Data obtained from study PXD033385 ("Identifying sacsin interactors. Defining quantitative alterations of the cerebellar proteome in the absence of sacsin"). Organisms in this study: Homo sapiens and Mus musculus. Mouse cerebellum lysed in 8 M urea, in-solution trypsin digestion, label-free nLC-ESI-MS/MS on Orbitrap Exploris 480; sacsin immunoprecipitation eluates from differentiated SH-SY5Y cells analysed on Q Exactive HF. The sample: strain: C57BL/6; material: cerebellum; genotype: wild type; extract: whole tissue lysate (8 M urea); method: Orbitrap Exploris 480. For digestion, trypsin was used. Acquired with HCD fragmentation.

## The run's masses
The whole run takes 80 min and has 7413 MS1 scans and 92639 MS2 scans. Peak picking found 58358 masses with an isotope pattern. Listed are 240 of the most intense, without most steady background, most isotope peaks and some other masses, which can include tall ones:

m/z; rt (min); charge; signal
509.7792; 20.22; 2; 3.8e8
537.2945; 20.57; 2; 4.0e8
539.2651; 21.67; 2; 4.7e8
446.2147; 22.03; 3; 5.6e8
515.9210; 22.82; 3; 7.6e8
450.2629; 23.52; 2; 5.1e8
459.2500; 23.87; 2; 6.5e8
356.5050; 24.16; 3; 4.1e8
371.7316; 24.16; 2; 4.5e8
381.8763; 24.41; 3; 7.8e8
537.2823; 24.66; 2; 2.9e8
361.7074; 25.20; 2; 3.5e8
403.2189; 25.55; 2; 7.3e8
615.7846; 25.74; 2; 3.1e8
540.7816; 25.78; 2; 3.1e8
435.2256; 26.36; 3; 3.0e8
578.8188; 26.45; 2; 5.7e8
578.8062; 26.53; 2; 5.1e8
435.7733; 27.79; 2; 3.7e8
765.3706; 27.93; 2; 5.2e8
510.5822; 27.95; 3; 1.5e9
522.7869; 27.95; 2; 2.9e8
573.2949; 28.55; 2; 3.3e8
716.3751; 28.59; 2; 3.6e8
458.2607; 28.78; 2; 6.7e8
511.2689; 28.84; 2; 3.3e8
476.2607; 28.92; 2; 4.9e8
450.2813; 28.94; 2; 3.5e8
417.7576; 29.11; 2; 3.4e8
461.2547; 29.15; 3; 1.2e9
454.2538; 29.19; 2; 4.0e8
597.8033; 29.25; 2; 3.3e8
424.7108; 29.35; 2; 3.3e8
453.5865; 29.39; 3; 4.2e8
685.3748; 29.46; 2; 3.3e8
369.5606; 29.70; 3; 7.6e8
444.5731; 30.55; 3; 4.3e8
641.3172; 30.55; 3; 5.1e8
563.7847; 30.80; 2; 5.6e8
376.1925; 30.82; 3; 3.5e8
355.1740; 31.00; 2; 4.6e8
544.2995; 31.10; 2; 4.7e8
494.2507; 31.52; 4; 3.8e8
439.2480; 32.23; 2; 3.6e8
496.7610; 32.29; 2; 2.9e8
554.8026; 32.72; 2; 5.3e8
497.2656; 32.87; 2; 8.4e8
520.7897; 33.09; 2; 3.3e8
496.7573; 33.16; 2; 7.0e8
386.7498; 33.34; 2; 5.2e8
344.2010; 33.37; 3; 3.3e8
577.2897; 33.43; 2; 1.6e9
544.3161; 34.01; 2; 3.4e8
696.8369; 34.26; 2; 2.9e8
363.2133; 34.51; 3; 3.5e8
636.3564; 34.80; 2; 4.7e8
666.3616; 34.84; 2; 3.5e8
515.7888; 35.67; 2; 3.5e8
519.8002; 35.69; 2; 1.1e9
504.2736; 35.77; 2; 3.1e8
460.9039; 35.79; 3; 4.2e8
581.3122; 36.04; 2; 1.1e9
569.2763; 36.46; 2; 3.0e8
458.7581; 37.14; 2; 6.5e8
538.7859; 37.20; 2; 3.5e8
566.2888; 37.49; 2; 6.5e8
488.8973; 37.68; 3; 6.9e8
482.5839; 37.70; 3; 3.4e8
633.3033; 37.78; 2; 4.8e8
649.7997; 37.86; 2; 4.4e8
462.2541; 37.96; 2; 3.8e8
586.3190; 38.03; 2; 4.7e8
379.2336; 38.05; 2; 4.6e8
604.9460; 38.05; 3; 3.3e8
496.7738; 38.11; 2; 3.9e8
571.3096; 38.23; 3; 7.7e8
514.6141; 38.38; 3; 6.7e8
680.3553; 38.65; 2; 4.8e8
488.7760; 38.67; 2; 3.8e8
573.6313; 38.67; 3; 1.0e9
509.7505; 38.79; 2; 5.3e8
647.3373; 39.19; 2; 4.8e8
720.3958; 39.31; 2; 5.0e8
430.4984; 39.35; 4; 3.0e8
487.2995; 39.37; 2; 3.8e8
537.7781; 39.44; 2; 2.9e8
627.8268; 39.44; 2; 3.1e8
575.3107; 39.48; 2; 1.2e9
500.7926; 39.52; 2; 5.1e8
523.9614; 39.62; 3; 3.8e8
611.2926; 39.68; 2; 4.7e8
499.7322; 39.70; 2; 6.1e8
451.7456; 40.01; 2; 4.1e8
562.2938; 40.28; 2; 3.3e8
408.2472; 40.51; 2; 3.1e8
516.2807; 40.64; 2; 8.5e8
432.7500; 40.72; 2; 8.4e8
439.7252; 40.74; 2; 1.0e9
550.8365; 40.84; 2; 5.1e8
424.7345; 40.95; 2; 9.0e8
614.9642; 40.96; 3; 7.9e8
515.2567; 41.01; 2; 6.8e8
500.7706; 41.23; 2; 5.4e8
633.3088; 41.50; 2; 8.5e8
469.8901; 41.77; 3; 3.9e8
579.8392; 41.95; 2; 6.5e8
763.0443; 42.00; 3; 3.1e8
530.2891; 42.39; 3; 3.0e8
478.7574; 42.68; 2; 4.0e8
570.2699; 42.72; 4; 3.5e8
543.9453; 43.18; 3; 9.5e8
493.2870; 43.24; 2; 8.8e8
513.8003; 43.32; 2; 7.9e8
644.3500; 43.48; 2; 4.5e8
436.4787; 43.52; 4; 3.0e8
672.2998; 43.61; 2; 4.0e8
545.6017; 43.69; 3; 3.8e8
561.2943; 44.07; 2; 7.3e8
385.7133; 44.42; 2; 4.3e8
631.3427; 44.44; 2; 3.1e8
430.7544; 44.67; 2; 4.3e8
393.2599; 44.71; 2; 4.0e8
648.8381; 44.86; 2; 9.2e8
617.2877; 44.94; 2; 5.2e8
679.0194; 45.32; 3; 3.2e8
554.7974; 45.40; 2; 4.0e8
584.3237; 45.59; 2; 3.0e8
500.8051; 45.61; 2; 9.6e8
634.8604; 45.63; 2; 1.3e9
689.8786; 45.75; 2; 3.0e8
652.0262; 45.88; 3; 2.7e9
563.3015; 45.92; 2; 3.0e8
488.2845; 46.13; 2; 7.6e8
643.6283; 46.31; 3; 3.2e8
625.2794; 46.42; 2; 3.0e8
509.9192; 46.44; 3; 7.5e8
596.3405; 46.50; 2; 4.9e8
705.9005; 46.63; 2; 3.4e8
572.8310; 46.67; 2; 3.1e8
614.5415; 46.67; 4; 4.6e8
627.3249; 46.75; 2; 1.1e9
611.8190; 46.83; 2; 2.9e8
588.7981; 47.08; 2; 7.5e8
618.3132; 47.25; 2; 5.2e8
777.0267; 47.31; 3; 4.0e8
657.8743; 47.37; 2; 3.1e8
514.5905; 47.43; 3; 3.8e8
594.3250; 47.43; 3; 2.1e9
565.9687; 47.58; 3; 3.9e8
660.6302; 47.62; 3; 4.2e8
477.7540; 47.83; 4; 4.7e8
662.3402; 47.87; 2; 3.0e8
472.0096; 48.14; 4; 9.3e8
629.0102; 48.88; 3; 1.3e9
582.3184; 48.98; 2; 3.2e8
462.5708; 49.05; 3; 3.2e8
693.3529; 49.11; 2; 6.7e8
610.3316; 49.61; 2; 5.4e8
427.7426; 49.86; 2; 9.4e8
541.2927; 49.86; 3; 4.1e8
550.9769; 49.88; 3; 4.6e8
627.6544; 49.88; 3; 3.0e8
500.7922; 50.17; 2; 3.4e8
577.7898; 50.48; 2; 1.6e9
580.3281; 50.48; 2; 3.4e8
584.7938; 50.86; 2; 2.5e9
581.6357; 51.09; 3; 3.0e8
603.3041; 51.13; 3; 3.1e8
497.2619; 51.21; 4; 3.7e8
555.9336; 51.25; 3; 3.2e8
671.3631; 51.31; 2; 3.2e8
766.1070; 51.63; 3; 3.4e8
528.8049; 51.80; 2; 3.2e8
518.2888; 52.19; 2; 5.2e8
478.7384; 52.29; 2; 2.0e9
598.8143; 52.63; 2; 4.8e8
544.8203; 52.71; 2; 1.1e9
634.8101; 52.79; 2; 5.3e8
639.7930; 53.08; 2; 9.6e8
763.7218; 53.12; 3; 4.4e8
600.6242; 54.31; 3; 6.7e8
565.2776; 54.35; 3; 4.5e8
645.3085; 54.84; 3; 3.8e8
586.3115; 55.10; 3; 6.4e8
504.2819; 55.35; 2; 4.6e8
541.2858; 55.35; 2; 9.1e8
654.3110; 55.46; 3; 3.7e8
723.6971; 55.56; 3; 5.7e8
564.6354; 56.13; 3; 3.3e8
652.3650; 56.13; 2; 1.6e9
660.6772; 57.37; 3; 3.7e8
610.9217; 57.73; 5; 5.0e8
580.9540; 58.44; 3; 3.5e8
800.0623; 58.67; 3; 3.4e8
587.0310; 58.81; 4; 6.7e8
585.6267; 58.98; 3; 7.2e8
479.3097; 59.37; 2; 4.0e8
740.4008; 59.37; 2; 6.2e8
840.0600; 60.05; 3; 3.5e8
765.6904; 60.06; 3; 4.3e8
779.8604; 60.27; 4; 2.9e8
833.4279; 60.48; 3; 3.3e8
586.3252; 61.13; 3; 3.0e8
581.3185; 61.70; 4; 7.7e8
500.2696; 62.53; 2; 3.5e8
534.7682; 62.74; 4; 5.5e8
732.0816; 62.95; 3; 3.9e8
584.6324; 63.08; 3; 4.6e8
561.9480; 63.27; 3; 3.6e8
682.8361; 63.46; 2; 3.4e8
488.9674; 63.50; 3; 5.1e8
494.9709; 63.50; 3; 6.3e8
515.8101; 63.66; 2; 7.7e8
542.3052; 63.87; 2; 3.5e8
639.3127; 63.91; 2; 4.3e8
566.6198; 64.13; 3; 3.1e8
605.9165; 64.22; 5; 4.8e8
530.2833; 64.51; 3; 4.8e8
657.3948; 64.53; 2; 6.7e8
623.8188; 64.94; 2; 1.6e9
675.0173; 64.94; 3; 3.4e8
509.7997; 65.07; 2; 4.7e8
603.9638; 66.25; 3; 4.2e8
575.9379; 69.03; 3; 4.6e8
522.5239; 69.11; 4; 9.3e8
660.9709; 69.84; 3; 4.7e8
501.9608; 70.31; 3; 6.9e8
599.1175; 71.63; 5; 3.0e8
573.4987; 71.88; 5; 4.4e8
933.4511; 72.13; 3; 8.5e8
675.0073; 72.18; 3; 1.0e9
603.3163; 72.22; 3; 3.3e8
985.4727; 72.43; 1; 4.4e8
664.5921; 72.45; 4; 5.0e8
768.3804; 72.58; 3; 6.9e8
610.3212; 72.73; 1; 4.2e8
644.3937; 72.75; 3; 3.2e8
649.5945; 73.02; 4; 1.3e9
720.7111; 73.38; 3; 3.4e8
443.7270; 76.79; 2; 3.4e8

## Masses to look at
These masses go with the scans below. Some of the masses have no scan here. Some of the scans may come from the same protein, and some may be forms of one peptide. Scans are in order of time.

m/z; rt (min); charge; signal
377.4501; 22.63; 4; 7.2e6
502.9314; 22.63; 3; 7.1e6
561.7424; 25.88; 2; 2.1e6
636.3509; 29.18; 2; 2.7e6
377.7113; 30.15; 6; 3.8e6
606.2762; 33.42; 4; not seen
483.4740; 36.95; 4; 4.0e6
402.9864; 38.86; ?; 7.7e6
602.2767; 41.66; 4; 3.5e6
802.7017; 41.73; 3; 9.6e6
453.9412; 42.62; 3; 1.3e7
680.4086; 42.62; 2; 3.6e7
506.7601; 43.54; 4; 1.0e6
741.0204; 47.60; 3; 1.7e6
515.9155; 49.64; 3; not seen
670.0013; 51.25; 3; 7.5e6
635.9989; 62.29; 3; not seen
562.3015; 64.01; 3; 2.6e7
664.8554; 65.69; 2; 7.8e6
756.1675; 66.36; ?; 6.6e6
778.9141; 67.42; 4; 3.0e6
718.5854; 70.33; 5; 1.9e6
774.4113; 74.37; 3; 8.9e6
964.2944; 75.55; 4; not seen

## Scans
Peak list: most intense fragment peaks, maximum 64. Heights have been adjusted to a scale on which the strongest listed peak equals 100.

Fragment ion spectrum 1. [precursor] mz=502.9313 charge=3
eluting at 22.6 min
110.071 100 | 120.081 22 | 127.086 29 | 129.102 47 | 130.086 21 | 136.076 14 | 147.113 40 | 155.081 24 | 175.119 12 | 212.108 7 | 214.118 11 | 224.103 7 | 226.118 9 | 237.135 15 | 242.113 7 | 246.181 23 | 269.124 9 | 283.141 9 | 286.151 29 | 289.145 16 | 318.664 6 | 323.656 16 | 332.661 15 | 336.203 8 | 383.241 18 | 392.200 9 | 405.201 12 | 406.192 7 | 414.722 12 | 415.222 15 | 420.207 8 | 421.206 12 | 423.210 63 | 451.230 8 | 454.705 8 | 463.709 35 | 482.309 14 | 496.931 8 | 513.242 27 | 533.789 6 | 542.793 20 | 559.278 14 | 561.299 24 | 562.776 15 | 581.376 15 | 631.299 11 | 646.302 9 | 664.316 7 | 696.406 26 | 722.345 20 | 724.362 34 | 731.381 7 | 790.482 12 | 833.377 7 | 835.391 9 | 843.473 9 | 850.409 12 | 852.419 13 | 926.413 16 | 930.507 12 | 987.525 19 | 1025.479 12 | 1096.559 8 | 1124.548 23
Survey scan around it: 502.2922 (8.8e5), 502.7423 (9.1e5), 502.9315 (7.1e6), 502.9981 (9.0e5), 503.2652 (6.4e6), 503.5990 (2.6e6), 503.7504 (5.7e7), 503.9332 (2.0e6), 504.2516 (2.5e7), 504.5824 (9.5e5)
Peptide candidates:
1. ERHPGSFDVVHVK 0.99
Protein: Small ribosomal subunit protein eS4 (Rps4x, P62702) (or a close relative)
Peak labels: 110.071 -> imm. H, 120.081 -> imm. F, 129.102 -> y(1)-H2O, 130.086 -> y(1)-NH3, 147.113 -> y(1), 212.108 -> b(3)²⁺, 224.103 -> int(PGS-H2O), 237.135 -> int(VH), 242.113 -> int(PGS), 246.181 -> y(2), 269.124 -> b(2)-NH3, 286.151 -> b(2), 289.145 -> b(5)²⁺, 323.656 -> b(6)-H2O²⁺, 332.661 -> b(6)²⁺, 336.203 -> int(VVH), 383.241 -> y(3), 405.201 -> b(3)-H2O, 406.192 -> b(7)²⁺, 423.210 -> b(3), 451.230 -> int(DVVH), 454.705 -> b(8)-H2O²⁺, 463.709 -> b(8)²⁺, 482.309 -> y(4), 496.931 -> parent-H2O³⁺, 513.242 -> b(9)²⁺, 533.789 -> y(10)-H2O²⁺, 542.793 -> y(10)²⁺, 559.278 -> b(5)-H2O, 562.776 -> b(10)²⁺, 581.376 -> y(5), 646.302 -> b(6)-H2O, 664.316 -> b(6), 696.406 -> y(6), 843.473 -> y(7), 926.413 -> b(8), 930.507 -> y(8), 987.525 -> y(9), 1025.479 -> b(9), 1096.559 -> a(10), 1124.548 -> b(10)
Likely interfering peptide: GPQYGSLER [z=2] - 155.081 -> b(2), 175.119 -> y(1), 283.141 -> b(3), 561.299 -> y(5), 724.362 -> y(6), 852.419 -> y(7)

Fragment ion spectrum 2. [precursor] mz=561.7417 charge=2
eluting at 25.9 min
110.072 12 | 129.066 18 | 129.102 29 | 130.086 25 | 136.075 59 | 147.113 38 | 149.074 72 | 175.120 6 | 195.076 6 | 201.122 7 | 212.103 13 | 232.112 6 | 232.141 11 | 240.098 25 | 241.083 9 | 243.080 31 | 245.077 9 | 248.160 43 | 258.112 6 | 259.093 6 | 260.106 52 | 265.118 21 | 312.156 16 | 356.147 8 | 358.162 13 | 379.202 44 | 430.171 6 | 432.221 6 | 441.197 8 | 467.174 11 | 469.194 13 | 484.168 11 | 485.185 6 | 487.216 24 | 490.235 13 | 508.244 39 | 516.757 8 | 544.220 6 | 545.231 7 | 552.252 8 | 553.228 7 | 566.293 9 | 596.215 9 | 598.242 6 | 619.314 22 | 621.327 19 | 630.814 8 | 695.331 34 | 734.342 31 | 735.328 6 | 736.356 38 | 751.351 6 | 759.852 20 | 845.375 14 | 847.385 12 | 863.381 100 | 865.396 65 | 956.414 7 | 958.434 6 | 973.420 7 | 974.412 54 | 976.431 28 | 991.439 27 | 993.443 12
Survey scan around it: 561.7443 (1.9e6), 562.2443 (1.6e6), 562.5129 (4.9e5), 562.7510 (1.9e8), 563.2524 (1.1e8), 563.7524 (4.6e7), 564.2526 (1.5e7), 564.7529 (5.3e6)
Peptide candidates:
1. MQEDIE(-18.01)M(+15.99)TK 0.75
2. MQEDIEM(+15.99)T(-18.01)K 0.10
The doubt is over which residue is modified.
Protein: Excitatory amino acid transporter 2 (Slc1a2, P43006)
Peak labels under the best match: 129.102 -> y(1)-H2O, 130.086 -> y(1)-NH3, 147.113 -> y(1), 232.112 -> a(2), 243.080 -> b(2)-NH3, 248.160 -> y(2), 260.106 -> b(2), 358.162 -> int(EDI), 469.194 -> int(EDIE(-18.01)), 487.216 -> y(8)-H2O²⁺, 553.228 -> parent-NH3²⁺, 619.314 -> y(5), 734.342 -> y(6), 845.375 -> y(7)-H2O, 863.381 -> y(7), 973.420 -> y(8)-H2O, 974.412 -> y(8)-NH3, 991.439 -> y(8)

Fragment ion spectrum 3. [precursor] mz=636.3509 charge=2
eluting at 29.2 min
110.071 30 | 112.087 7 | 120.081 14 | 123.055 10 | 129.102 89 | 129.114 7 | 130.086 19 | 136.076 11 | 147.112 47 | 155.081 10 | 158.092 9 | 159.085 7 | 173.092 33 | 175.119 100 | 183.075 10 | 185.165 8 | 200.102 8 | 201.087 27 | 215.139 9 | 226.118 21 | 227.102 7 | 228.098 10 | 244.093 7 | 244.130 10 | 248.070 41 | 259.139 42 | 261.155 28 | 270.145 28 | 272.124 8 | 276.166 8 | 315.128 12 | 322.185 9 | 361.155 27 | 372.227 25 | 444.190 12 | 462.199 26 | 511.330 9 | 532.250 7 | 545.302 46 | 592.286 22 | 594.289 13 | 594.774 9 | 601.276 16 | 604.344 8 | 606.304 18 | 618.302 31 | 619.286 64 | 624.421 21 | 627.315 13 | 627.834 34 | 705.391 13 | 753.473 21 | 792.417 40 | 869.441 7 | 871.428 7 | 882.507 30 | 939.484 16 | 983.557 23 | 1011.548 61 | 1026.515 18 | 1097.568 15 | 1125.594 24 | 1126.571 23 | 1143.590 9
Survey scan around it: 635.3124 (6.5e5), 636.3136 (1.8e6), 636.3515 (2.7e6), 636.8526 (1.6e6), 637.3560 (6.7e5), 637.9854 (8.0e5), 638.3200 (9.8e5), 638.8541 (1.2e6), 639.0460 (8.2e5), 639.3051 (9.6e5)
Peptide candidates:
1. RLQLLEEENK 0.99
Protein: Mitochondrial fission factor (Mff, Q6PCP5)
Peak labels: 112.087 -> imm. R-NH3, 129.102 -> y(1)-H2O, 129.114 -> a(1), 130.086 -> y(1)-NH3, 147.112 -> y(1), 244.130 -> y(2)-NH3, 261.155 -> y(2), 511.330 -> b(4), 624.421 -> b(5), 627.834 -> parent-NH3²⁺, 753.473 -> b(6), 882.507 -> b(7), 983.557 -> a(8), 1011.548 -> b(8), 1097.568 -> y(9)-H2O, 1125.594 -> b(9)

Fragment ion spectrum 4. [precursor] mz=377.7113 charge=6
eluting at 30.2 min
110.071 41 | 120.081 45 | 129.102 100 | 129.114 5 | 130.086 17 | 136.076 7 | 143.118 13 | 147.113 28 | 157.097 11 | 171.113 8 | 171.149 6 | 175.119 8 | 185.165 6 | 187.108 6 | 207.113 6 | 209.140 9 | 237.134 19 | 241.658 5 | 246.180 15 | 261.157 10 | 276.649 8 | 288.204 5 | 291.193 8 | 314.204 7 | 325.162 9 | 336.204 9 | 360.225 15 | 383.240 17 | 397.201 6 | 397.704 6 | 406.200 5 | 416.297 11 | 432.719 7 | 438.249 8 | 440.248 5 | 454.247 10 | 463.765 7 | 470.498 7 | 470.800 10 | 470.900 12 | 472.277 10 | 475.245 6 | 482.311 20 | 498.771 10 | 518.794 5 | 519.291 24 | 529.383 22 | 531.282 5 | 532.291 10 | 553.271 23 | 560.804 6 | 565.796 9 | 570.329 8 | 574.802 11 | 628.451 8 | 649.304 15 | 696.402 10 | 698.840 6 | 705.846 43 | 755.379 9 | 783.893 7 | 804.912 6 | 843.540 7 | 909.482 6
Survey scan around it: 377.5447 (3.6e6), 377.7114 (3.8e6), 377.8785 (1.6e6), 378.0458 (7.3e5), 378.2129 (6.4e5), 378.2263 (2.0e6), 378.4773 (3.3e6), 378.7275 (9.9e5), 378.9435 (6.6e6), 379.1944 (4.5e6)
Peptide candidates:
1. IGVITNRERHPGSFDVVHVK picked at isotope +1 0.90
Protein: Small ribosomal subunit protein eS4 (Rps4x, P62702)
Peak labels: 110.071 -> imm. H, 120.081 -> imm. F, 129.102 -> y(1)-H2O, 129.114 -> imm. R, 130.086 -> y(1)-NH3, 143.118 -> a(2), 147.113 -> y(1), 171.113 -> b(2), 241.658 -> y(4)²⁺, 246.180 -> y(2), 291.193 -> y(5)²⁺, 336.204 -> int(VVH), 383.240 -> y(3), 482.311 -> y(4), 696.402 -> y(6)

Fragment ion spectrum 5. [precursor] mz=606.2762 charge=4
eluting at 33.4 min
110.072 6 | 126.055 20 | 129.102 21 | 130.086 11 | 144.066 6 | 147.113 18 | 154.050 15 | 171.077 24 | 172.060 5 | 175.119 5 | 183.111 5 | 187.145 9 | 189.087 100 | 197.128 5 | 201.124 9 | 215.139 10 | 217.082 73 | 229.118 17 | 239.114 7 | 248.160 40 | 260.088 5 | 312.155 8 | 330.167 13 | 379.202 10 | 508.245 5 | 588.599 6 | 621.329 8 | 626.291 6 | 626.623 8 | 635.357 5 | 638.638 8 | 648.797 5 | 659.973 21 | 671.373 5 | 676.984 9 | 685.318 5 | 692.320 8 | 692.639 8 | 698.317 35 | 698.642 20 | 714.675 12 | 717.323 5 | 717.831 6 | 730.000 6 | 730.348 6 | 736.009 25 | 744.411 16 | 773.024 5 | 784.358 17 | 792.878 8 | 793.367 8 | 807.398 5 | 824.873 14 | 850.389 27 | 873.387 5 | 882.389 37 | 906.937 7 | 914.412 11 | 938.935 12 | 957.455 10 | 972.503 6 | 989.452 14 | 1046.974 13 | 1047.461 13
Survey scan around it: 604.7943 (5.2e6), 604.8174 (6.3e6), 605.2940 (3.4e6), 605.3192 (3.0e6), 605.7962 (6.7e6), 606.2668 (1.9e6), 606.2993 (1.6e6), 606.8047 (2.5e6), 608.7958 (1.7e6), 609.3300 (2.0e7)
Peptide candidates:
1. SELDTIDSQHRM(+15.99)QEDIEMTK 0.99
Protein: Excitatory amino acid transporter 2 (Slc1a2, P43006)
Peak labels: 110.072 -> imm. H, 129.102 -> y(1)-H2O, 130.086 -> y(1)-NH3, 147.113 -> y(1), 187.145 -> int(TI-CO), 189.087 -> a(2), 197.128 -> int(TI-H2O), 201.124 -> int(LD-CO), 215.139 -> int(TI), 217.082 -> b(2), 229.118 -> int(LD), 248.160 -> y(2), 312.155 -> b(3)-H2O, 330.167 -> b(3), 379.202 -> y(3), 508.245 -> y(4), 588.599 -> y(14)³⁺, 621.329 -> y(5), 626.291 -> y(15)³⁺, 626.623 -> y(15)³⁺ 13C, 648.797 -> y(10)²⁺, 659.973 -> y(16)³⁺, 698.317 -> y(17)³⁺, 717.323 -> y(11)²⁺, 717.831 -> y(11)²⁺ 13C, 736.009 -> y(18)³⁺, 792.878 -> y(13)-CH4SO²⁺, 824.873 -> y(13)²⁺, 850.389 -> y(14)-CH4SO²⁺, 873.387 -> y(14)-H2O²⁺, 882.389 -> y(14)²⁺, 906.937 -> y(15)-CH4SO²⁺, 938.935 -> y(15)²⁺, 989.452 -> b(9), 1046.974 -> y(17)²⁺

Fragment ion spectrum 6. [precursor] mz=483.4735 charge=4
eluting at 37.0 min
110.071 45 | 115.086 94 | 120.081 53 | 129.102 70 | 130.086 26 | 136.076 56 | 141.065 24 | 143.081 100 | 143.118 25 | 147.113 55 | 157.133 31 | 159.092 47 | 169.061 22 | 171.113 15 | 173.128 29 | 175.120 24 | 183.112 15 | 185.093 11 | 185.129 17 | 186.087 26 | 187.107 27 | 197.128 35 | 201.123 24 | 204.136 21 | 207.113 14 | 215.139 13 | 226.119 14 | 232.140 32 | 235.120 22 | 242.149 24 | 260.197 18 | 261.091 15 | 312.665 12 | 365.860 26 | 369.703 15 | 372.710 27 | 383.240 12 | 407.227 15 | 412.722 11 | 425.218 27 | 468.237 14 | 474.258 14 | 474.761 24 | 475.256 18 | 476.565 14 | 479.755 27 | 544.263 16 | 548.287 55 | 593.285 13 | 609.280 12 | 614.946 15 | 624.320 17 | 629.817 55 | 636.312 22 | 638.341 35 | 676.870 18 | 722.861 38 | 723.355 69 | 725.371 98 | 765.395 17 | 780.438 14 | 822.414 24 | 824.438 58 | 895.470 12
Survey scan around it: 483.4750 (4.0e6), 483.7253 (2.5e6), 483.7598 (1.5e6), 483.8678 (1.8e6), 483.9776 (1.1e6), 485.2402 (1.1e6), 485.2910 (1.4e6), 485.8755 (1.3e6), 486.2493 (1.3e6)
Peptide candidates:
1. ANDGEWYHVDIQRDGR 0.99
Protein: Neurexin-3 (Nrxn3, Q6P9K9)
Peak labels: 110.071 -> imm. H, 136.076 -> imm. Y, 159.092 -> imm. W, 169.061 -> b(2)-NH3, 175.120 -> y(1), 186.087 -> b(2), 232.140 -> y(2), 365.860 -> y(9)³⁺, 372.710 -> y(6)²⁺, 479.755 -> y(8)²⁺, 544.263 -> y(13)³⁺, 548.287 -> y(9)²⁺, 629.817 -> y(10)²⁺, 722.861 -> y(11)²⁺

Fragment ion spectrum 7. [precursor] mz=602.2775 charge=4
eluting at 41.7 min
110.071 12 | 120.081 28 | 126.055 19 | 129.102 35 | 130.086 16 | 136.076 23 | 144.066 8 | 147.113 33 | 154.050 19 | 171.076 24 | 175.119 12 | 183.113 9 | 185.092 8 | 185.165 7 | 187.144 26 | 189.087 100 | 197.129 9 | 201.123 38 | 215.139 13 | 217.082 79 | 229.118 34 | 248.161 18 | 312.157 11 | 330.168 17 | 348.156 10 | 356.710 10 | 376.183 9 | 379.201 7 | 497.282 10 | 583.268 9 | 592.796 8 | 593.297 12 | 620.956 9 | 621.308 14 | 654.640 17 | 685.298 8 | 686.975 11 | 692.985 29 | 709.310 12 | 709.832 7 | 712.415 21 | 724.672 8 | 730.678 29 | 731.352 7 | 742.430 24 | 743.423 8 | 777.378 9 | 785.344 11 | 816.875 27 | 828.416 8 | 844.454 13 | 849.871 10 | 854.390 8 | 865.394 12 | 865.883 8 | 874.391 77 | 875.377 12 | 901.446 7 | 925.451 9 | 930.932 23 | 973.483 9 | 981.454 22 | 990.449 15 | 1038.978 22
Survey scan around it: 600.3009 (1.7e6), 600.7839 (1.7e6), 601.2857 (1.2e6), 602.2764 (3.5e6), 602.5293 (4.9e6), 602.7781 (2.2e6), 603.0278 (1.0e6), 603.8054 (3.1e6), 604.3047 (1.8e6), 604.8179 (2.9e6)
Compared with scan 5, the neutral mass is about 15.99 Da lighter. Shared peaks include that scan's b(2), b(3), y(1), y(2) and y(3). Shifted by that mass, divided by the ion's charge: scan 5's y(13)²⁺ to 816.875, y(14)²⁺ to 874.391, y(14)³⁺ to 583.268, y(15)²⁺ to 930.932, y(15)³⁺ to 620.956.
Peptide candidates:
1. SELDTIDSQHRMQEDIEMTK 0.99
Protein: Excitatory amino acid transporter 2 (Slc1a2, P43006)
Peak labels: 110.071 -> imm. H, 129.102 -> y(1)-H2O, 130.086 -> y(1)-NH3, 147.113 -> y(1), 187.144 -> int(TI-CO), 189.087 -> a(2), 197.129 -> int(TI-H2O), 201.123 -> int(LD-CO), 215.139 -> int(TI), 217.082 -> b(2), 229.118 -> int(LD), 248.161 -> y(2), 312.157 -> b(3)-H2O, 330.168 -> b(3), 379.201 -> y(3), 583.268 -> y(14)³⁺, 620.956 -> y(15)³⁺, 654.640 -> y(16)³⁺, 692.985 -> y(17)³⁺, 730.678 -> y(18)³⁺, 816.875 -> y(13)²⁺, 865.394 -> y(7), 865.883 -> y(14)-NH3²⁺, 874.391 -> y(14)²⁺, 930.932 -> y(15)²⁺, 981.454 -> y(16)²⁺, 1038.978 -> y(17)²⁺

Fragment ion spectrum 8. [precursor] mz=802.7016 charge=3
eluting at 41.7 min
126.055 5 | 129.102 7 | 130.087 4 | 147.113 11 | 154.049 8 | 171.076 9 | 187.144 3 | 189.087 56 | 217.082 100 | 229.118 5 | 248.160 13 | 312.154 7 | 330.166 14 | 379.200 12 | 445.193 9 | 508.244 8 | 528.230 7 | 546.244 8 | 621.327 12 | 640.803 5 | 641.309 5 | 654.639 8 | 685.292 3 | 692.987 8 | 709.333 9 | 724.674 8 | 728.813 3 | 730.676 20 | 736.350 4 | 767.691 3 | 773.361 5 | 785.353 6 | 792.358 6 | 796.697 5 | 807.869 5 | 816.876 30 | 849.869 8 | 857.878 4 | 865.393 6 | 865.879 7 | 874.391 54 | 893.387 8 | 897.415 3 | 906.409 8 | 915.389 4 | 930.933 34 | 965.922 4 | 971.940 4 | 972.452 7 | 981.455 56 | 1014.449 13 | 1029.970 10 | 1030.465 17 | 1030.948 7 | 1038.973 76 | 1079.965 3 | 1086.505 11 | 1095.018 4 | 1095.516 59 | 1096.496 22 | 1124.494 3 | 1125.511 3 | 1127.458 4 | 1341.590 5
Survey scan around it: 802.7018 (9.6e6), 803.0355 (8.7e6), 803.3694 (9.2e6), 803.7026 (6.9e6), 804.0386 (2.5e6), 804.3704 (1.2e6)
The same neutral mass as scan 7, at another charge and at about the same time. Recurring here: scan 7's y(7), y(13)²⁺, y(14)²⁺, y(15)²⁺, y(16)²⁺, y(17)²⁺, y(17)³⁺ and y(18)³⁺.
Peptide candidates:
1. SELDTIDSQHRMQEDIEMTK 0.99
Protein: Excitatory amino acid transporter 2 (Slc1a2, P43006)
Peak labels: 129.102 -> y(1)-H2O, 130.087 -> y(1)-NH3, 147.113 -> y(1), 189.087 -> a(2), 217.082 -> b(2), 229.118 -> int(LD), 248.160 -> y(2), 312.154 -> b(3)-H2O, 330.166 -> b(3), 379.200 -> y(3), 445.193 -> b(4), 508.244 -> y(4), 528.230 -> b(5)-H2O, 546.244 -> b(5), 621.327 -> y(5), 640.803 -> y(10)²⁺, 641.309 -> b(6)-H2O, 692.987 -> y(17)³⁺, 709.333 -> y(11)²⁺, 730.676 -> y(18)³⁺, 736.350 -> y(6), 773.361 -> y(12)²⁺, 796.697 -> parent-H2O³⁺, 807.869 -> y(13)-H2O²⁺, 816.876 -> y(13)²⁺, 865.393 -> y(7), 865.879 -> y(14)-NH3²⁺, 874.391 -> y(14)²⁺, 893.387 -> b(15)²⁺, 930.933 -> y(15)²⁺, 972.452 -> y(16)-H2O²⁺, 981.455 -> y(16)²⁺, 1014.449 -> b(17)²⁺, 1029.970 -> y(17)-H2O²⁺, 1030.465 -> y(17)-NH3²⁺, 1038.973 -> y(17)²⁺, 1079.965 -> b(18)²⁺, 1086.505 -> y(18)-H2O²⁺, 1095.516 -> y(18)²⁺, 1124.494 -> y(9)

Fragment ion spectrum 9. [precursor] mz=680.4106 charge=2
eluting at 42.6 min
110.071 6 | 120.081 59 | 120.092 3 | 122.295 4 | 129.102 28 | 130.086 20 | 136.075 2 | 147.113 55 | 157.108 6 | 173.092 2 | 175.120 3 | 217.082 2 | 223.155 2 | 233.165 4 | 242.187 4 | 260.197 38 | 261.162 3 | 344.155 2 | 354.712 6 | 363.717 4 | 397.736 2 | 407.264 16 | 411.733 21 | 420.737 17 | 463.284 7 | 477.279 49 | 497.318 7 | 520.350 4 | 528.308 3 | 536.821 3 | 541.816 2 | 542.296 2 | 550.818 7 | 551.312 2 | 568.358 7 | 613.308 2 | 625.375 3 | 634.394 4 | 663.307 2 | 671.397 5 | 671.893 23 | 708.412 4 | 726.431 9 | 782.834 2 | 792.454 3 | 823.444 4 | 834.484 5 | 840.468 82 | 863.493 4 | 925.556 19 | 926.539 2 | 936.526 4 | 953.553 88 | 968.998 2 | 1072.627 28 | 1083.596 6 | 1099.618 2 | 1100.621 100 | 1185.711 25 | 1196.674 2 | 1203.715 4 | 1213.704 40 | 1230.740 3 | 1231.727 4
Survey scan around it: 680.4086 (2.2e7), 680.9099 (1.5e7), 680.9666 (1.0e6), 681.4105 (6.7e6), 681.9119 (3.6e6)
Peptide candidates:
1. RQIVAGTNLFIK 0.99
Protein: Cystatin-B (Cstb, Q62426)
Peak labels: 120.081 -> imm. F, 129.102 -> y(1)-H2O, 130.086 -> y(1)-NH3, 147.113 -> y(1), 233.165 -> int(LF-CO), 242.187 -> y(2)-H2O, 260.197 -> y(2), 261.162 -> int(LF), 344.155 -> int(AGTN), 354.712 -> b(7)-H2O²⁺, 363.717 -> b(7)²⁺, 407.264 -> y(3), 411.733 -> b(8)-H2O²⁺, 420.737 -> b(8)²⁺, 477.279 -> b(9)²⁺, 497.318 -> b(4), 520.350 -> y(4), 541.816 -> b(10)-H2O²⁺, 542.296 -> b(10)-NH3²⁺, 550.818 -> b(10)²⁺, 568.358 -> b(5), 625.375 -> b(6), 634.394 -> y(5), 671.397 -> parent-H2O²⁺, 671.893 -> parent-NH3²⁺, 708.412 -> b(7)-H2O, 726.431 -> b(7), 792.454 -> y(7), 823.444 -> b(8)-NH3, 840.468 -> b(8), 863.493 -> y(8), 925.556 -> a(9), 936.526 -> b(9)-NH3, 953.553 -> b(9), 1072.627 -> a(10), 1083.596 -> b(10)-NH3, 1100.621 -> b(10), 1185.711 -> y(11)-H2O, 1196.674 -> b(11)-NH3, 1203.715 -> y(11), 1213.704 -> b(11)

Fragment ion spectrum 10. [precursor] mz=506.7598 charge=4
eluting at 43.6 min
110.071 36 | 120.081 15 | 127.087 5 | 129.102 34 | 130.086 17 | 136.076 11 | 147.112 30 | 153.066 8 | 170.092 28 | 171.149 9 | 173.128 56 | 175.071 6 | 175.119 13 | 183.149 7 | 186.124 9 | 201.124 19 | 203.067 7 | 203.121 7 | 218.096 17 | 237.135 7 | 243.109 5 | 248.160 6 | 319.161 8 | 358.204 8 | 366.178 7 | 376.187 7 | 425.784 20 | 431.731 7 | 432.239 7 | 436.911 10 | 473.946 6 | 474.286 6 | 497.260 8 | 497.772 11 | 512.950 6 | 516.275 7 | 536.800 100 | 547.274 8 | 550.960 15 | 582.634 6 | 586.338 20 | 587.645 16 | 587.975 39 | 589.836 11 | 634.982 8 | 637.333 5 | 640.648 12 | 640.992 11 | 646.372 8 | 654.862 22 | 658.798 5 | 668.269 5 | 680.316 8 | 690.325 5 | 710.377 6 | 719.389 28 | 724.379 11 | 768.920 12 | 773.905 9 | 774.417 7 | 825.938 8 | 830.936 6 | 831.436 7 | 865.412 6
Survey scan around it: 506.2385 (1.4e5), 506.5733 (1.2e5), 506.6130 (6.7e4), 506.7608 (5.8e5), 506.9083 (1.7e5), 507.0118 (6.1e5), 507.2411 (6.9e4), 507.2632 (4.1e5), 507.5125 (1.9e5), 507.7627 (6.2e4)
Peptide candidates:
1. NMQNVEHVPLTLDRAMR 0.99
Protein: Proteasome subunit beta type-1 (Psmb1, O09061)
Peak labels: 110.071 -> imm. H, 175.119 -> y(1), 218.096 -> a(2), 358.204 -> y(9)³⁺, 366.178 -> int(VEH), 431.731 -> y(7)²⁺, 436.911 -> y(11)³⁺, 512.950 -> y(13)³⁺, 516.275 -> y(4)-NH3, 536.800 -> y(9)²⁺, 550.960 -> y(14)³⁺, 586.338 -> y(10)²⁺, 637.333 -> y(16)³⁺, 654.862 -> y(11)²⁺, 710.377 -> y(12)-H2O²⁺, 719.389 -> y(12)²⁺, 768.920 -> y(13)²⁺, 825.938 -> y(14)²⁺

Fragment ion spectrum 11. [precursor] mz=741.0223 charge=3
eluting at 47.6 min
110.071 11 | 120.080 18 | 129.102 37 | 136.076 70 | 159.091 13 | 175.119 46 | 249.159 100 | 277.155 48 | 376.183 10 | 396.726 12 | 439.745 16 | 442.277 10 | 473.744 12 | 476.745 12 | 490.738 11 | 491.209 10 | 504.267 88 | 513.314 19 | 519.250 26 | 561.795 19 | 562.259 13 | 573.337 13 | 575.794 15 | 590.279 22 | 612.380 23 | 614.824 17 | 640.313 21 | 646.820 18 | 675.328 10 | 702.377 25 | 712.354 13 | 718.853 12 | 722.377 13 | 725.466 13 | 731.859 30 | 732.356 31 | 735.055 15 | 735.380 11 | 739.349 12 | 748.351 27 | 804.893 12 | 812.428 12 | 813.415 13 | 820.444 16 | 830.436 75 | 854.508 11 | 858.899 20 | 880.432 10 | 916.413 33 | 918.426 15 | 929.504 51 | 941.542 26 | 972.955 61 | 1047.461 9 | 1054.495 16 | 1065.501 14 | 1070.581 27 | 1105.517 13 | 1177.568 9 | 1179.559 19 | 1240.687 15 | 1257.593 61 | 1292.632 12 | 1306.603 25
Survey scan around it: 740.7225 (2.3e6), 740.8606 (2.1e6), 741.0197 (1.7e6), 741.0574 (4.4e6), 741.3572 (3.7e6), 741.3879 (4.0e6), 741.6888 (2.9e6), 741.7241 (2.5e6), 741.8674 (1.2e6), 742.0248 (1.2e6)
Peptide candidates:
1. LYLDDSEKPLEENLADNDK 0.99
Protein: E3 SUMO-protein ligase RanBP2 (Ranbp2, Q9ERU9)
Peak labels: 129.102 -> y(1)-H2O, 136.076 -> imm. Y, 249.159 -> a(2), 277.155 -> b(2), 376.183 -> y(3), 491.209 -> y(4), 675.328 -> y(6), 858.899 -> y(15)²⁺, 916.413 -> y(16)²⁺, 972.955 -> y(17)²⁺, 1047.461 -> y(9), 1054.495 -> y(18)²⁺, 1257.593 -> y(11)

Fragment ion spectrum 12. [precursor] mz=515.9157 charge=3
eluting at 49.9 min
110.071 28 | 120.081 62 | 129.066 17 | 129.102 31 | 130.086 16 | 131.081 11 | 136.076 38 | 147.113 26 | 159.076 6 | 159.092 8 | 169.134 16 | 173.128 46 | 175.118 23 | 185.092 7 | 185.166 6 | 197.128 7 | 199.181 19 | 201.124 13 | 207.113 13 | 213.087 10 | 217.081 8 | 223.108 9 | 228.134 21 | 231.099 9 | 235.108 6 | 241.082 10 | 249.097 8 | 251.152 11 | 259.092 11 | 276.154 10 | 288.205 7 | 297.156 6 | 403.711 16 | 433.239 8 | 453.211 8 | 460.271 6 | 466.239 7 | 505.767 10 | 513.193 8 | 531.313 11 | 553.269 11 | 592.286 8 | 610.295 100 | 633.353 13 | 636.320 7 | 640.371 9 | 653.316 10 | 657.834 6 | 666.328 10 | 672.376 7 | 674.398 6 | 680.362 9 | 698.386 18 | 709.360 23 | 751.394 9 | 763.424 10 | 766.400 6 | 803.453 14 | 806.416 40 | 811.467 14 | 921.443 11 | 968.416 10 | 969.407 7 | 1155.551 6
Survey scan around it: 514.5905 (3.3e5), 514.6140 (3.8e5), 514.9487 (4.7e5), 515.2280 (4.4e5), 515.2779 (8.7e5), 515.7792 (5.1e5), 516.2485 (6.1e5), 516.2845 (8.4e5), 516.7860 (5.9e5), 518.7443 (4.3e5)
Peptide candidates:
1. GAVYSFDPVGSYQR 0.99
Protein: Proteasome subunit beta type-1 (Psmb1, O09061)
Peak labels: 120.081 -> imm. F, 129.066 -> b(2), 136.076 -> imm. Y, 175.118 -> y(1), 228.134 -> b(3), 403.711 -> y(7)²⁺, 466.239 -> y(3), 553.269 -> y(4), 592.286 -> y(5)-H2O, 610.295 -> y(5), 709.360 -> y(6), 806.416 -> y(7), 921.443 -> y(8), 1155.551 -> y(10)

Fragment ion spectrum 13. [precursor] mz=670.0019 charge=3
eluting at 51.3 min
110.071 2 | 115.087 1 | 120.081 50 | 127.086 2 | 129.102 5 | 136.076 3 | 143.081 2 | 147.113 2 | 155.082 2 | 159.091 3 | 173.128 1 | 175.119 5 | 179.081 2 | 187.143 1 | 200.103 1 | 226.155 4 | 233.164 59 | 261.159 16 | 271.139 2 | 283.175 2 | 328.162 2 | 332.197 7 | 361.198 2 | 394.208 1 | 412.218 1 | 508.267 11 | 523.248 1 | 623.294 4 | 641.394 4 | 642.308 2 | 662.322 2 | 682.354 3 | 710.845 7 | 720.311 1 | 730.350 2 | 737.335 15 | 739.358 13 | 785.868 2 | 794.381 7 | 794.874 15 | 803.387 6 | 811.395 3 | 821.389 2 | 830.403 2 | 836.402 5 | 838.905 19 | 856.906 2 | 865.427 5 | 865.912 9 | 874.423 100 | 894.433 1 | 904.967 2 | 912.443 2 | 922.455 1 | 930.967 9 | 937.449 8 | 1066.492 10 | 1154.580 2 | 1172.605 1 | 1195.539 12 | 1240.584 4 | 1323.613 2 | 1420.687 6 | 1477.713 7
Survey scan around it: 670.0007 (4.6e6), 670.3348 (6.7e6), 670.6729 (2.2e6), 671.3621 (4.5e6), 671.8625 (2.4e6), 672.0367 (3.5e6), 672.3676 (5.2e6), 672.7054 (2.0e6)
Peptide candidates:
1. FIAAQGPKEETVNDFWR 0.99
Protein: Receptor-type tyrosine-protein phosphatase alpha (Ptpra, P18052)
Peak labels: 115.087 -> int(AA-CO), 120.081 -> imm. F, 127.086 -> int(GP-CO), 143.081 -> int(AA), 155.082 -> int(GP), 159.091 -> imm. W, 175.119 -> y(1), 200.103 -> int(AQ), 226.155 -> int(PK), 233.164 -> a(2), 261.159 -> b(2), 271.139 -> int(AAQ), 283.175 -> int(GPK), 328.162 -> int(AAQG), 332.197 -> b(3), 361.198 -> y(2), 412.218 -> int(GPKE), 508.267 -> y(3), 623.294 -> y(4), 662.322 -> y(10)²⁺, 710.845 -> y(11)²⁺, 720.311 -> y(5)-NH3, 730.350 -> y(12)-H2O²⁺, 737.335 -> y(5), 739.358 -> y(12)²⁺, 794.381 -> y(13)-H2O²⁺, 794.874 -> y(13)-NH3²⁺, 803.387 -> y(13)²⁺, 836.402 -> y(6), 838.905 -> y(14)²⁺, 865.912 -> y(15)-NH3²⁺, 874.423 -> y(15)²⁺, 922.455 -> y(16)-NH3²⁺, 930.967 -> y(16)²⁺, 937.449 -> y(7), 1066.492 -> y(8), 1154.580 -> b(11)-H2O, 1172.605 -> b(11), 1195.539 -> y(9), 1420.687 -> y(11), 1477.713 -> y(12)

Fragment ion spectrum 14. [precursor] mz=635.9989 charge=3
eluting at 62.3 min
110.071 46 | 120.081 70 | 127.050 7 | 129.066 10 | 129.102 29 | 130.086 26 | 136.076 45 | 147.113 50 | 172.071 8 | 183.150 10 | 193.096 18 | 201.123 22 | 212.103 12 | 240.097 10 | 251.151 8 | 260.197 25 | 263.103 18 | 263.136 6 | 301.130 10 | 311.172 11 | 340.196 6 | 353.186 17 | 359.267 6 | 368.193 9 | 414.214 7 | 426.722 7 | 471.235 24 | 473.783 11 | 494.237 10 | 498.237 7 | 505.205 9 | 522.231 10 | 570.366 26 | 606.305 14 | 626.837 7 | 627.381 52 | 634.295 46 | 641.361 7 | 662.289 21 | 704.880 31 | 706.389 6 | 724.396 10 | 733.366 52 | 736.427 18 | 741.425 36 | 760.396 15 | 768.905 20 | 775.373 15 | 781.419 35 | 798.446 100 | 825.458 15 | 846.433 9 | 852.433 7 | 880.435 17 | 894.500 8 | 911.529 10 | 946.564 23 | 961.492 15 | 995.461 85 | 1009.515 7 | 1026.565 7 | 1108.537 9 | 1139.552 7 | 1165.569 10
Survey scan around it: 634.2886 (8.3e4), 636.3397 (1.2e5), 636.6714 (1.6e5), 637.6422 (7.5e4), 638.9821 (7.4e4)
Peptide candidates:
1. GYIHYVFDLGNGPNVIK 0.99
Protein: Neurexin-3 (Nrxn3, Q6P9K9)
Peak labels: 110.071 -> imm. H, 120.081 -> imm. F, 129.102 -> y(1)-H2O, 130.086 -> y(1)-NH3, 136.076 -> imm. Y, 147.113 -> y(1), 172.071 -> int(GN), 193.096 -> a(2), 212.103 -> int(PN), 251.151 -> int(IH), 260.197 -> y(2), 263.103 -> int(FD), 263.136 -> int(YV), 301.130 -> int(HY), 311.172 -> int(PNV), 359.267 -> y(3), 368.193 -> int(GPNV), 414.214 -> int(YIH), 471.235 -> b(4), 498.237 -> b(8)²⁺, 570.366 -> y(5), 606.305 -> a(5), 627.381 -> y(6), 634.295 -> b(5), 724.396 -> y(7)-NH3, 733.366 -> b(6), 741.425 -> y(7), 781.419 -> y(8)-NH3, 798.446 -> y(8), 880.435 -> b(7), 894.500 -> y(9)-NH3, 911.529 -> y(9), 995.461 -> b(8), 1026.565 -> y(10), 1108.537 -> b(9), 1165.569 -> b(10)

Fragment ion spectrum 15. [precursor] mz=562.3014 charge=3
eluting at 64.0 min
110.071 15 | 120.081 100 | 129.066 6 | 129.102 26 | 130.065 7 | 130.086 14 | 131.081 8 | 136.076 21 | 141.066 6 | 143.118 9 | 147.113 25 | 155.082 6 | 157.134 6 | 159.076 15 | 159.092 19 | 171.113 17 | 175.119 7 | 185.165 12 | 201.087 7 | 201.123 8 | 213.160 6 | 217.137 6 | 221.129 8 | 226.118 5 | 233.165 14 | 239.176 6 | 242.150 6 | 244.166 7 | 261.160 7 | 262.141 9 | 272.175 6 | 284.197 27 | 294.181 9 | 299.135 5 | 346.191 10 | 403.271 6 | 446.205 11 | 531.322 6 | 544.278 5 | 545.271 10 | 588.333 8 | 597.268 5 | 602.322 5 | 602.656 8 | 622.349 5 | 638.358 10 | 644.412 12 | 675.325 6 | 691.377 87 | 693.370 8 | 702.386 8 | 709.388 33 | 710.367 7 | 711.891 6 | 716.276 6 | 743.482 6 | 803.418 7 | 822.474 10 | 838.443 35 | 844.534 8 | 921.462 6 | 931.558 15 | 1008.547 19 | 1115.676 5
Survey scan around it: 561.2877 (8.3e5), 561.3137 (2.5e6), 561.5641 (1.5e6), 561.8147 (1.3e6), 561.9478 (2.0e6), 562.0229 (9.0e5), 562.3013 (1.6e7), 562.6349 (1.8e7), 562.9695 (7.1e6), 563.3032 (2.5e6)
Peptide candidates:
1. TGTFC(+57.02)ALSTVLERVK picked at isotope +3 0.90
Protein: Receptor-type tyrosine-protein phosphatase alpha (Ptpra, P18052)
Peak labels: 120.081 -> imm. F, 129.102 -> y(1)-H2O, 130.086 -> y(1)-NH3, 131.081 -> a(2), 141.066 -> b(2)-H2O, 147.113 -> y(1), 159.076 -> b(2), 531.322 -> y(4), 638.358 -> y(11)²⁺, 644.412 -> y(5), 711.891 -> y(12)²⁺, 743.482 -> y(6), 931.558 -> y(8), 1115.676 -> y(10)

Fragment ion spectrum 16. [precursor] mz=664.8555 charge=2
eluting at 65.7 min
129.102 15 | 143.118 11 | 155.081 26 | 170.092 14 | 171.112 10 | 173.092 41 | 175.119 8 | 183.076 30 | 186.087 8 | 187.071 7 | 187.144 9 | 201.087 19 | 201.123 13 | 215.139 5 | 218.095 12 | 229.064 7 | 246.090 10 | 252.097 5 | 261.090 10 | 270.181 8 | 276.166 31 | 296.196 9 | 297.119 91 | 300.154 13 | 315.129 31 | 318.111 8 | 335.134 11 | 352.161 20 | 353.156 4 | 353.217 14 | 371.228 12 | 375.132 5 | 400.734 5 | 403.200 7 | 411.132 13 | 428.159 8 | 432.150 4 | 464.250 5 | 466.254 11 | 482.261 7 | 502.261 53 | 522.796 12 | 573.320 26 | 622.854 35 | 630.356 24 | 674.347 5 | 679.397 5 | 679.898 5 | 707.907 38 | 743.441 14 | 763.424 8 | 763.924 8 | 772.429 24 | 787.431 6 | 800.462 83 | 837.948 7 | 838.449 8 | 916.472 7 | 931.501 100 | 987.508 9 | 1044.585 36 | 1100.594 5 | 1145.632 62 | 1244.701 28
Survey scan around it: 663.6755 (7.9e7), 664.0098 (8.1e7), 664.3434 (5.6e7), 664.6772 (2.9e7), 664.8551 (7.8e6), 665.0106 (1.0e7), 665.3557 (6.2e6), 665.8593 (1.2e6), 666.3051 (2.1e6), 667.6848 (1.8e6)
Peptide candidates:
1. EVLAELEALEGR 0.90
Protein: Phosphoenolpyruvate carboxykinase [GTP], mitochondrial (Pck2, Q8BH04)
Peak labels: 175.119 -> y(1), 201.123 -> a(2), 674.347 -> y(6), 787.431 -> y(7), 916.472 -> y(8), 987.508 -> y(9), 1100.594 -> y(10)
Likely interfering peptide: EANMEGIVTIMGLKPETR [z=3] - 201.087 -> b(2), 276.166 -> y(2), 315.129 -> b(3), 502.261 -> y(4), 630.356 -> y(5), 743.441 -> y(6), 800.462 -> y(7), 931.501 -> y(8), 1044.585 -> y(9), 1145.632 -> y(10), 1244.701 -> y(11)

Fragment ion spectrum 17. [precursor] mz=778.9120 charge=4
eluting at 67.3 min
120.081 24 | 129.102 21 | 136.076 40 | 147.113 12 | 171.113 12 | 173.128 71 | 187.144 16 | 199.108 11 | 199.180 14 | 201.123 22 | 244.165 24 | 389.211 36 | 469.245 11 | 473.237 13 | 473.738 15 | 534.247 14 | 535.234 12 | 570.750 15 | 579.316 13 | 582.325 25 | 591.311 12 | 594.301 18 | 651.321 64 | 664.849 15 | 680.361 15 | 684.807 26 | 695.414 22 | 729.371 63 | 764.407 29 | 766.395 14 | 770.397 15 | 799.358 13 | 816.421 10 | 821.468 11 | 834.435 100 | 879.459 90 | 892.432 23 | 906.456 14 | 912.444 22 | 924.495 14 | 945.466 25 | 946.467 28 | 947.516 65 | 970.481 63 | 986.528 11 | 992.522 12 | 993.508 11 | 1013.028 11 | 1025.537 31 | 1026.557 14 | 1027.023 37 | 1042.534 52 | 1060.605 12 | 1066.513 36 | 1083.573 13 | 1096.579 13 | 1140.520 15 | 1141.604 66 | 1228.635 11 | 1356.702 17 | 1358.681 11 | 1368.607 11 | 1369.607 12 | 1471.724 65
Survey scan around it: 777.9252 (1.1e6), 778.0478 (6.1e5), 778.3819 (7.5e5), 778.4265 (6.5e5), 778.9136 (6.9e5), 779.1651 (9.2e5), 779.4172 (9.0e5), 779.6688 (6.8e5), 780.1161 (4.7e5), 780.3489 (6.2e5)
Peptide candidates:
1. AYLRDFIYVSQDPKDQLLLGPTYATPK 0.99
Protein: Trifunctional enzyme subunit beta, mitochondrial (Hadhb, Q99JY0)
Peak labels: 120.081 -> imm. F, 129.102 -> y(1)-H2O, 136.076 -> imm. Y, 147.113 -> y(1), 171.113 -> int(LG), 199.108 -> int(PT), 244.165 -> y(2), 389.211 -> y(7)²⁺, 579.316 -> y(5), 582.325 -> int(PKDQL), 680.361 -> y(6), 766.395 -> b(6), 816.421 -> y(8)-H2O, 821.468 -> y(15)²⁺, 834.435 -> y(8), 906.456 -> b(15)²⁺, 947.516 -> y(9), 970.481 -> b(16)²⁺, 986.528 -> y(18)²⁺, 1027.023 -> b(17)²⁺, 1042.534 -> b(8), 1060.605 -> y(10), 1083.573 -> b(18)²⁺, 1141.604 -> b(9), 1228.635 -> b(10), 1356.702 -> b(11), 1471.724 -> b(12)
Likely interfering peptide: SIPDGTEHGDFLALDLGGTNFR [z=3] - 201.123 -> b(2), 594.301 -> y(5), 651.321 -> y(6), 764.407 -> y(7), 992.522 -> y(9)

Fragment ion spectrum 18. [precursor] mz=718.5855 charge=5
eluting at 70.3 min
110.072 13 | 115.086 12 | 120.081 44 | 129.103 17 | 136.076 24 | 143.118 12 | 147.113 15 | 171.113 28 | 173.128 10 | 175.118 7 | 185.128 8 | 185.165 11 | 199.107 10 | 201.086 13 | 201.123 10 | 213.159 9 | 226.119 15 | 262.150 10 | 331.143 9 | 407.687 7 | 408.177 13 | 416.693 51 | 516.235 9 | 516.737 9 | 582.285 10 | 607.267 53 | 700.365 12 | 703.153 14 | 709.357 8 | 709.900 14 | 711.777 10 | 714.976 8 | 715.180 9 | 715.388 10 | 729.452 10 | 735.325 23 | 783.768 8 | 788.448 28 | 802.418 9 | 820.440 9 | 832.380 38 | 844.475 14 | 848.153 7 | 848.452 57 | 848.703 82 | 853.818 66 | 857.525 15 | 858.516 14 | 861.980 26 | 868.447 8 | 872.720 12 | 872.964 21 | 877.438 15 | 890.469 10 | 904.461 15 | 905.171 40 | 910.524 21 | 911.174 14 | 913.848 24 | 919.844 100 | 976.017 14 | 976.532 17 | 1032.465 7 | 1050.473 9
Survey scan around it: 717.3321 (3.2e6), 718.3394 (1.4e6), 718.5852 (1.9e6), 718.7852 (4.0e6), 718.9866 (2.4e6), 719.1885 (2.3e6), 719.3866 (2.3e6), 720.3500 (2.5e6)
Peptide candidates:
1. TPPRVLTLSERPLDFLDLERPLPTPQSEESR 0.90
Protein: Mitochondrial fission factor (Mff, Q6PCP5)
Peak labels: 120.081 -> imm. F, 171.113 -> a(2), 173.128 -> int(LS-CO), 175.118 -> y(1), 185.165 -> int(VL-CO), 199.107 -> b(2), 201.123 -> int(LS), 213.159 -> int(VL), 226.119 -> int(PQ), 262.150 -> y(2), 407.687 -> y(7)-H2O²⁺, 408.177 -> y(7)-NH3²⁺, 416.693 -> y(7)²⁺, 607.267 -> y(5), 714.976 -> parent-H2O⁵⁺, 715.180 -> parent-NH3⁵⁺, 735.325 -> y(6), 783.768 -> b(20)³⁺, 788.448 -> b(14)²⁺, 832.380 -> y(7), 853.818 -> b(22)³⁺, 861.980 -> b(15)²⁺, 868.447 -> y(15)-H2O²⁺, 877.438 -> y(15)²⁺, 904.461 -> y(23)³⁺, 919.844 -> b(24)³⁺, 976.017 -> b(17)²⁺

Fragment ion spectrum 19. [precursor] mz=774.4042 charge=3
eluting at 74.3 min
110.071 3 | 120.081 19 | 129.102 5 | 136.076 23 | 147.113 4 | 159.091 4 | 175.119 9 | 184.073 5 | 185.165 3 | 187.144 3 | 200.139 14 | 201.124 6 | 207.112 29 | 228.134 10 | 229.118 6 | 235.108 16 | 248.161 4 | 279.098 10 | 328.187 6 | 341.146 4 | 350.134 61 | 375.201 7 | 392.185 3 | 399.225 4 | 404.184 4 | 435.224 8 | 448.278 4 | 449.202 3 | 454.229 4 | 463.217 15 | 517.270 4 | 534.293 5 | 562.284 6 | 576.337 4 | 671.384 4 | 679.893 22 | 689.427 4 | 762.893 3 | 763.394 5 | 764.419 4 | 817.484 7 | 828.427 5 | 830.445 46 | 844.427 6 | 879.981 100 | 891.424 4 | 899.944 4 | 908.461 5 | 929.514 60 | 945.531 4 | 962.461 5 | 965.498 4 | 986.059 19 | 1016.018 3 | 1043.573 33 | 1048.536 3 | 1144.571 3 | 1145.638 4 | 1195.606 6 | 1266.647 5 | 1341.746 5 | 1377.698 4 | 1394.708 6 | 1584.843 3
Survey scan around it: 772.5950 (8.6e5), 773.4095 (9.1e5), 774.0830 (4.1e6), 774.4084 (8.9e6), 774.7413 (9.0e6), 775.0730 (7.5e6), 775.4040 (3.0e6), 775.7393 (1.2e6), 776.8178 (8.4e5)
Peptide candidates:
1. NLFPENLVQACFQQIQTVTK 0.99
Protein: Excitatory amino acid transporter 2 (Slc1a2, P43006)
Peak labels: 120.081 -> imm. F, 129.102 -> y(1)-H2O, 147.113 -> y(1), 200.139 -> a(2), 228.134 -> b(2), 248.161 -> y(2), 375.201 -> b(3), 448.278 -> y(4), 576.337 -> y(5), 689.427 -> y(6), 817.484 -> y(7), 828.427 -> b(7), 945.531 -> y(8), 965.498 -> y(17)-NH3²⁺, 1195.606 -> y(10), 1266.647 -> y(11), 1377.698 -> y(12)-NH3, 1394.708 -> y(12)

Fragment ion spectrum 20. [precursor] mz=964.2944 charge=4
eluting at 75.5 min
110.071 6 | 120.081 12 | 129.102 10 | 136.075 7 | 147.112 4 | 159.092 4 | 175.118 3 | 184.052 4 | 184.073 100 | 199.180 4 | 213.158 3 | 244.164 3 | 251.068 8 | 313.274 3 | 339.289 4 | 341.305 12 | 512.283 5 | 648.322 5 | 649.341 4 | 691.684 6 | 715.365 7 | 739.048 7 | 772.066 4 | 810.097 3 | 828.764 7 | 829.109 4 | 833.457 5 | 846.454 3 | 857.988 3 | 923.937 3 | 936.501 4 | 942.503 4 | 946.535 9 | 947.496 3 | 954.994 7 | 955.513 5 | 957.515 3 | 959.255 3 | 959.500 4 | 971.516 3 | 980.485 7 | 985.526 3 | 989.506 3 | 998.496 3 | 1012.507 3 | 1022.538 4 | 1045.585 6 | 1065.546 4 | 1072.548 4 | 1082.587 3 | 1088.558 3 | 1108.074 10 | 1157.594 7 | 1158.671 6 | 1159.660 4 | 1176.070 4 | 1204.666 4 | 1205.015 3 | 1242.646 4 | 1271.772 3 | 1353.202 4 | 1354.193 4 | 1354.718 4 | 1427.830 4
Peptide candidates:
1. ASGRLGTRAMVYYMSTTIIAAVLGVILVLAIHPGNPK 0.90
Protein: Excitatory amino acid transporter 2 (Slc1a2, P43006)
Peak labels: 110.071 -> imm. H, 129.102 -> y(1)-H2O, 136.075 -> imm. Y, 147.112 -> y(1), 244.164 -> y(2), 512.283 -> y(5), 649.341 -> y(6), 691.684 -> b(19)³⁺, 715.365 -> b(20)³⁺, 739.048 -> b(21)³⁺, 772.066 -> b(22)³⁺, 828.764 -> b(24)³⁺, 833.457 -> y(8), 923.937 -> b(17)²⁺, 946.535 -> y(9), 980.485 -> b(18)²⁺, 1072.548 -> b(20)²⁺, 1082.587 -> b(11)-H2O, 1108.074 -> b(21)²⁺, 1157.594 -> b(22)²⁺, 1158.671 -> y(11), 1242.646 -> b(24)²⁺, 1271.772 -> y(12)

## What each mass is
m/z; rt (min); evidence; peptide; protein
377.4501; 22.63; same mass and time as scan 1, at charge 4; ERHPGSFDVVHVK; Rps4x (or a close relative)
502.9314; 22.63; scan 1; ERHPGSFDVVHVK; Rps4x (or a close relative)
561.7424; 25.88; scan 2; MQEDIE(-18.01)M(+15.99)TK (site uncertain); Slc1a2
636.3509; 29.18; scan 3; RLQLLEEENK; Mff
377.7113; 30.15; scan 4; IGVITNRERHPGSFDVVHVK picked at isotope +1; Rps4x
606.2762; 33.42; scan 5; SELDTIDSQHRM(+15.99)QEDIEMTK; Slc1a2
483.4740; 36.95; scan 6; ANDGEWYHVDIQRDGR; Nrxn3
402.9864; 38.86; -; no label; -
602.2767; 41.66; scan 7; SELDTIDSQHRMQEDIEMTK; Slc1a2
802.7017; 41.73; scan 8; SELDTIDSQHRMQEDIEMTK; Slc1a2
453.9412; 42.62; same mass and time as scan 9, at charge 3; RQIVAGTNLFIK; Cstb
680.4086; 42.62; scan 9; RQIVAGTNLFIK; Cstb
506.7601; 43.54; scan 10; NMQNVEHVPLTLDRAMR; Psmb1
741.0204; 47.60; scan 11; LYLDDSEKPLEENLADNDK; Ranbp2
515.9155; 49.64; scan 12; GAVYSFDPVGSYQR; Psmb1
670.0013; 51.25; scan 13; FIAAQGPKEETVNDFWR; Ptpra
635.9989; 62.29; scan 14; GYIHYVFDLGNGPNVIK; Nrxn3
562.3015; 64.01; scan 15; TGTFC(+57.02)ALSTVLERVK picked at isotope +3; Ptpra
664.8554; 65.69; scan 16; EVLAELEALEGR; Pck2
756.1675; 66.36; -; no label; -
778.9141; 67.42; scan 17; AYLRDFIYVSQDPKDQLLLGPTYATPK; Hadhb
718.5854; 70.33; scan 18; TPPRVLTLSERPLDFLDLERPLPTPQSEESR; Mff
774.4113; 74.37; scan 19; NLFPENLVQACFQQIQTVTK; Slc1a2
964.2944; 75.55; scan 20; ASGRLGTRAMVYYMSTTIIAAVLGVILVLAIHPGNPK; Slc1a2

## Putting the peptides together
- Scans 1 and 4: 2 peptides of Small ribosomal subunit protein eS4 (Rps4x, P62702). These scans cover residues 192-211 of its 263 residues. 1 of the peptides could also come from a close relative.
- Scans 2, 5, 7, 8, 19 and 20: 4 peptides of Excitatory amino acid transporter 2 (Slc1a2, P43006). These scans cover residues 112-148, 174-193 and 498-517 of its 572 residues.
- Scans 3 and 18: 2 peptides of Mitochondrial fission factor (Mff, Q6PCP5). These scans cover residues 89-119 and 255-264 of its 291 residues.
- Scans 6 and 14: 2 peptides of Neurexin-3 (Nrxn3, Q6P9K9). These scans cover residues 537-552 and 926-942 of its 1571 residues.
- Scans 10 and 12: 2 peptides of Proteasome subunit beta type-1 (Psmb1, O09061). These scans cover residues 146-159 and 184-200 of its 240 residues.
- Scans 13 and 15: 2 peptides of Receptor-type tyrosine-protein phosphatase alpha (Ptpra, P18052). These scans cover residues 337-353 and 766-780 of its 829 residues.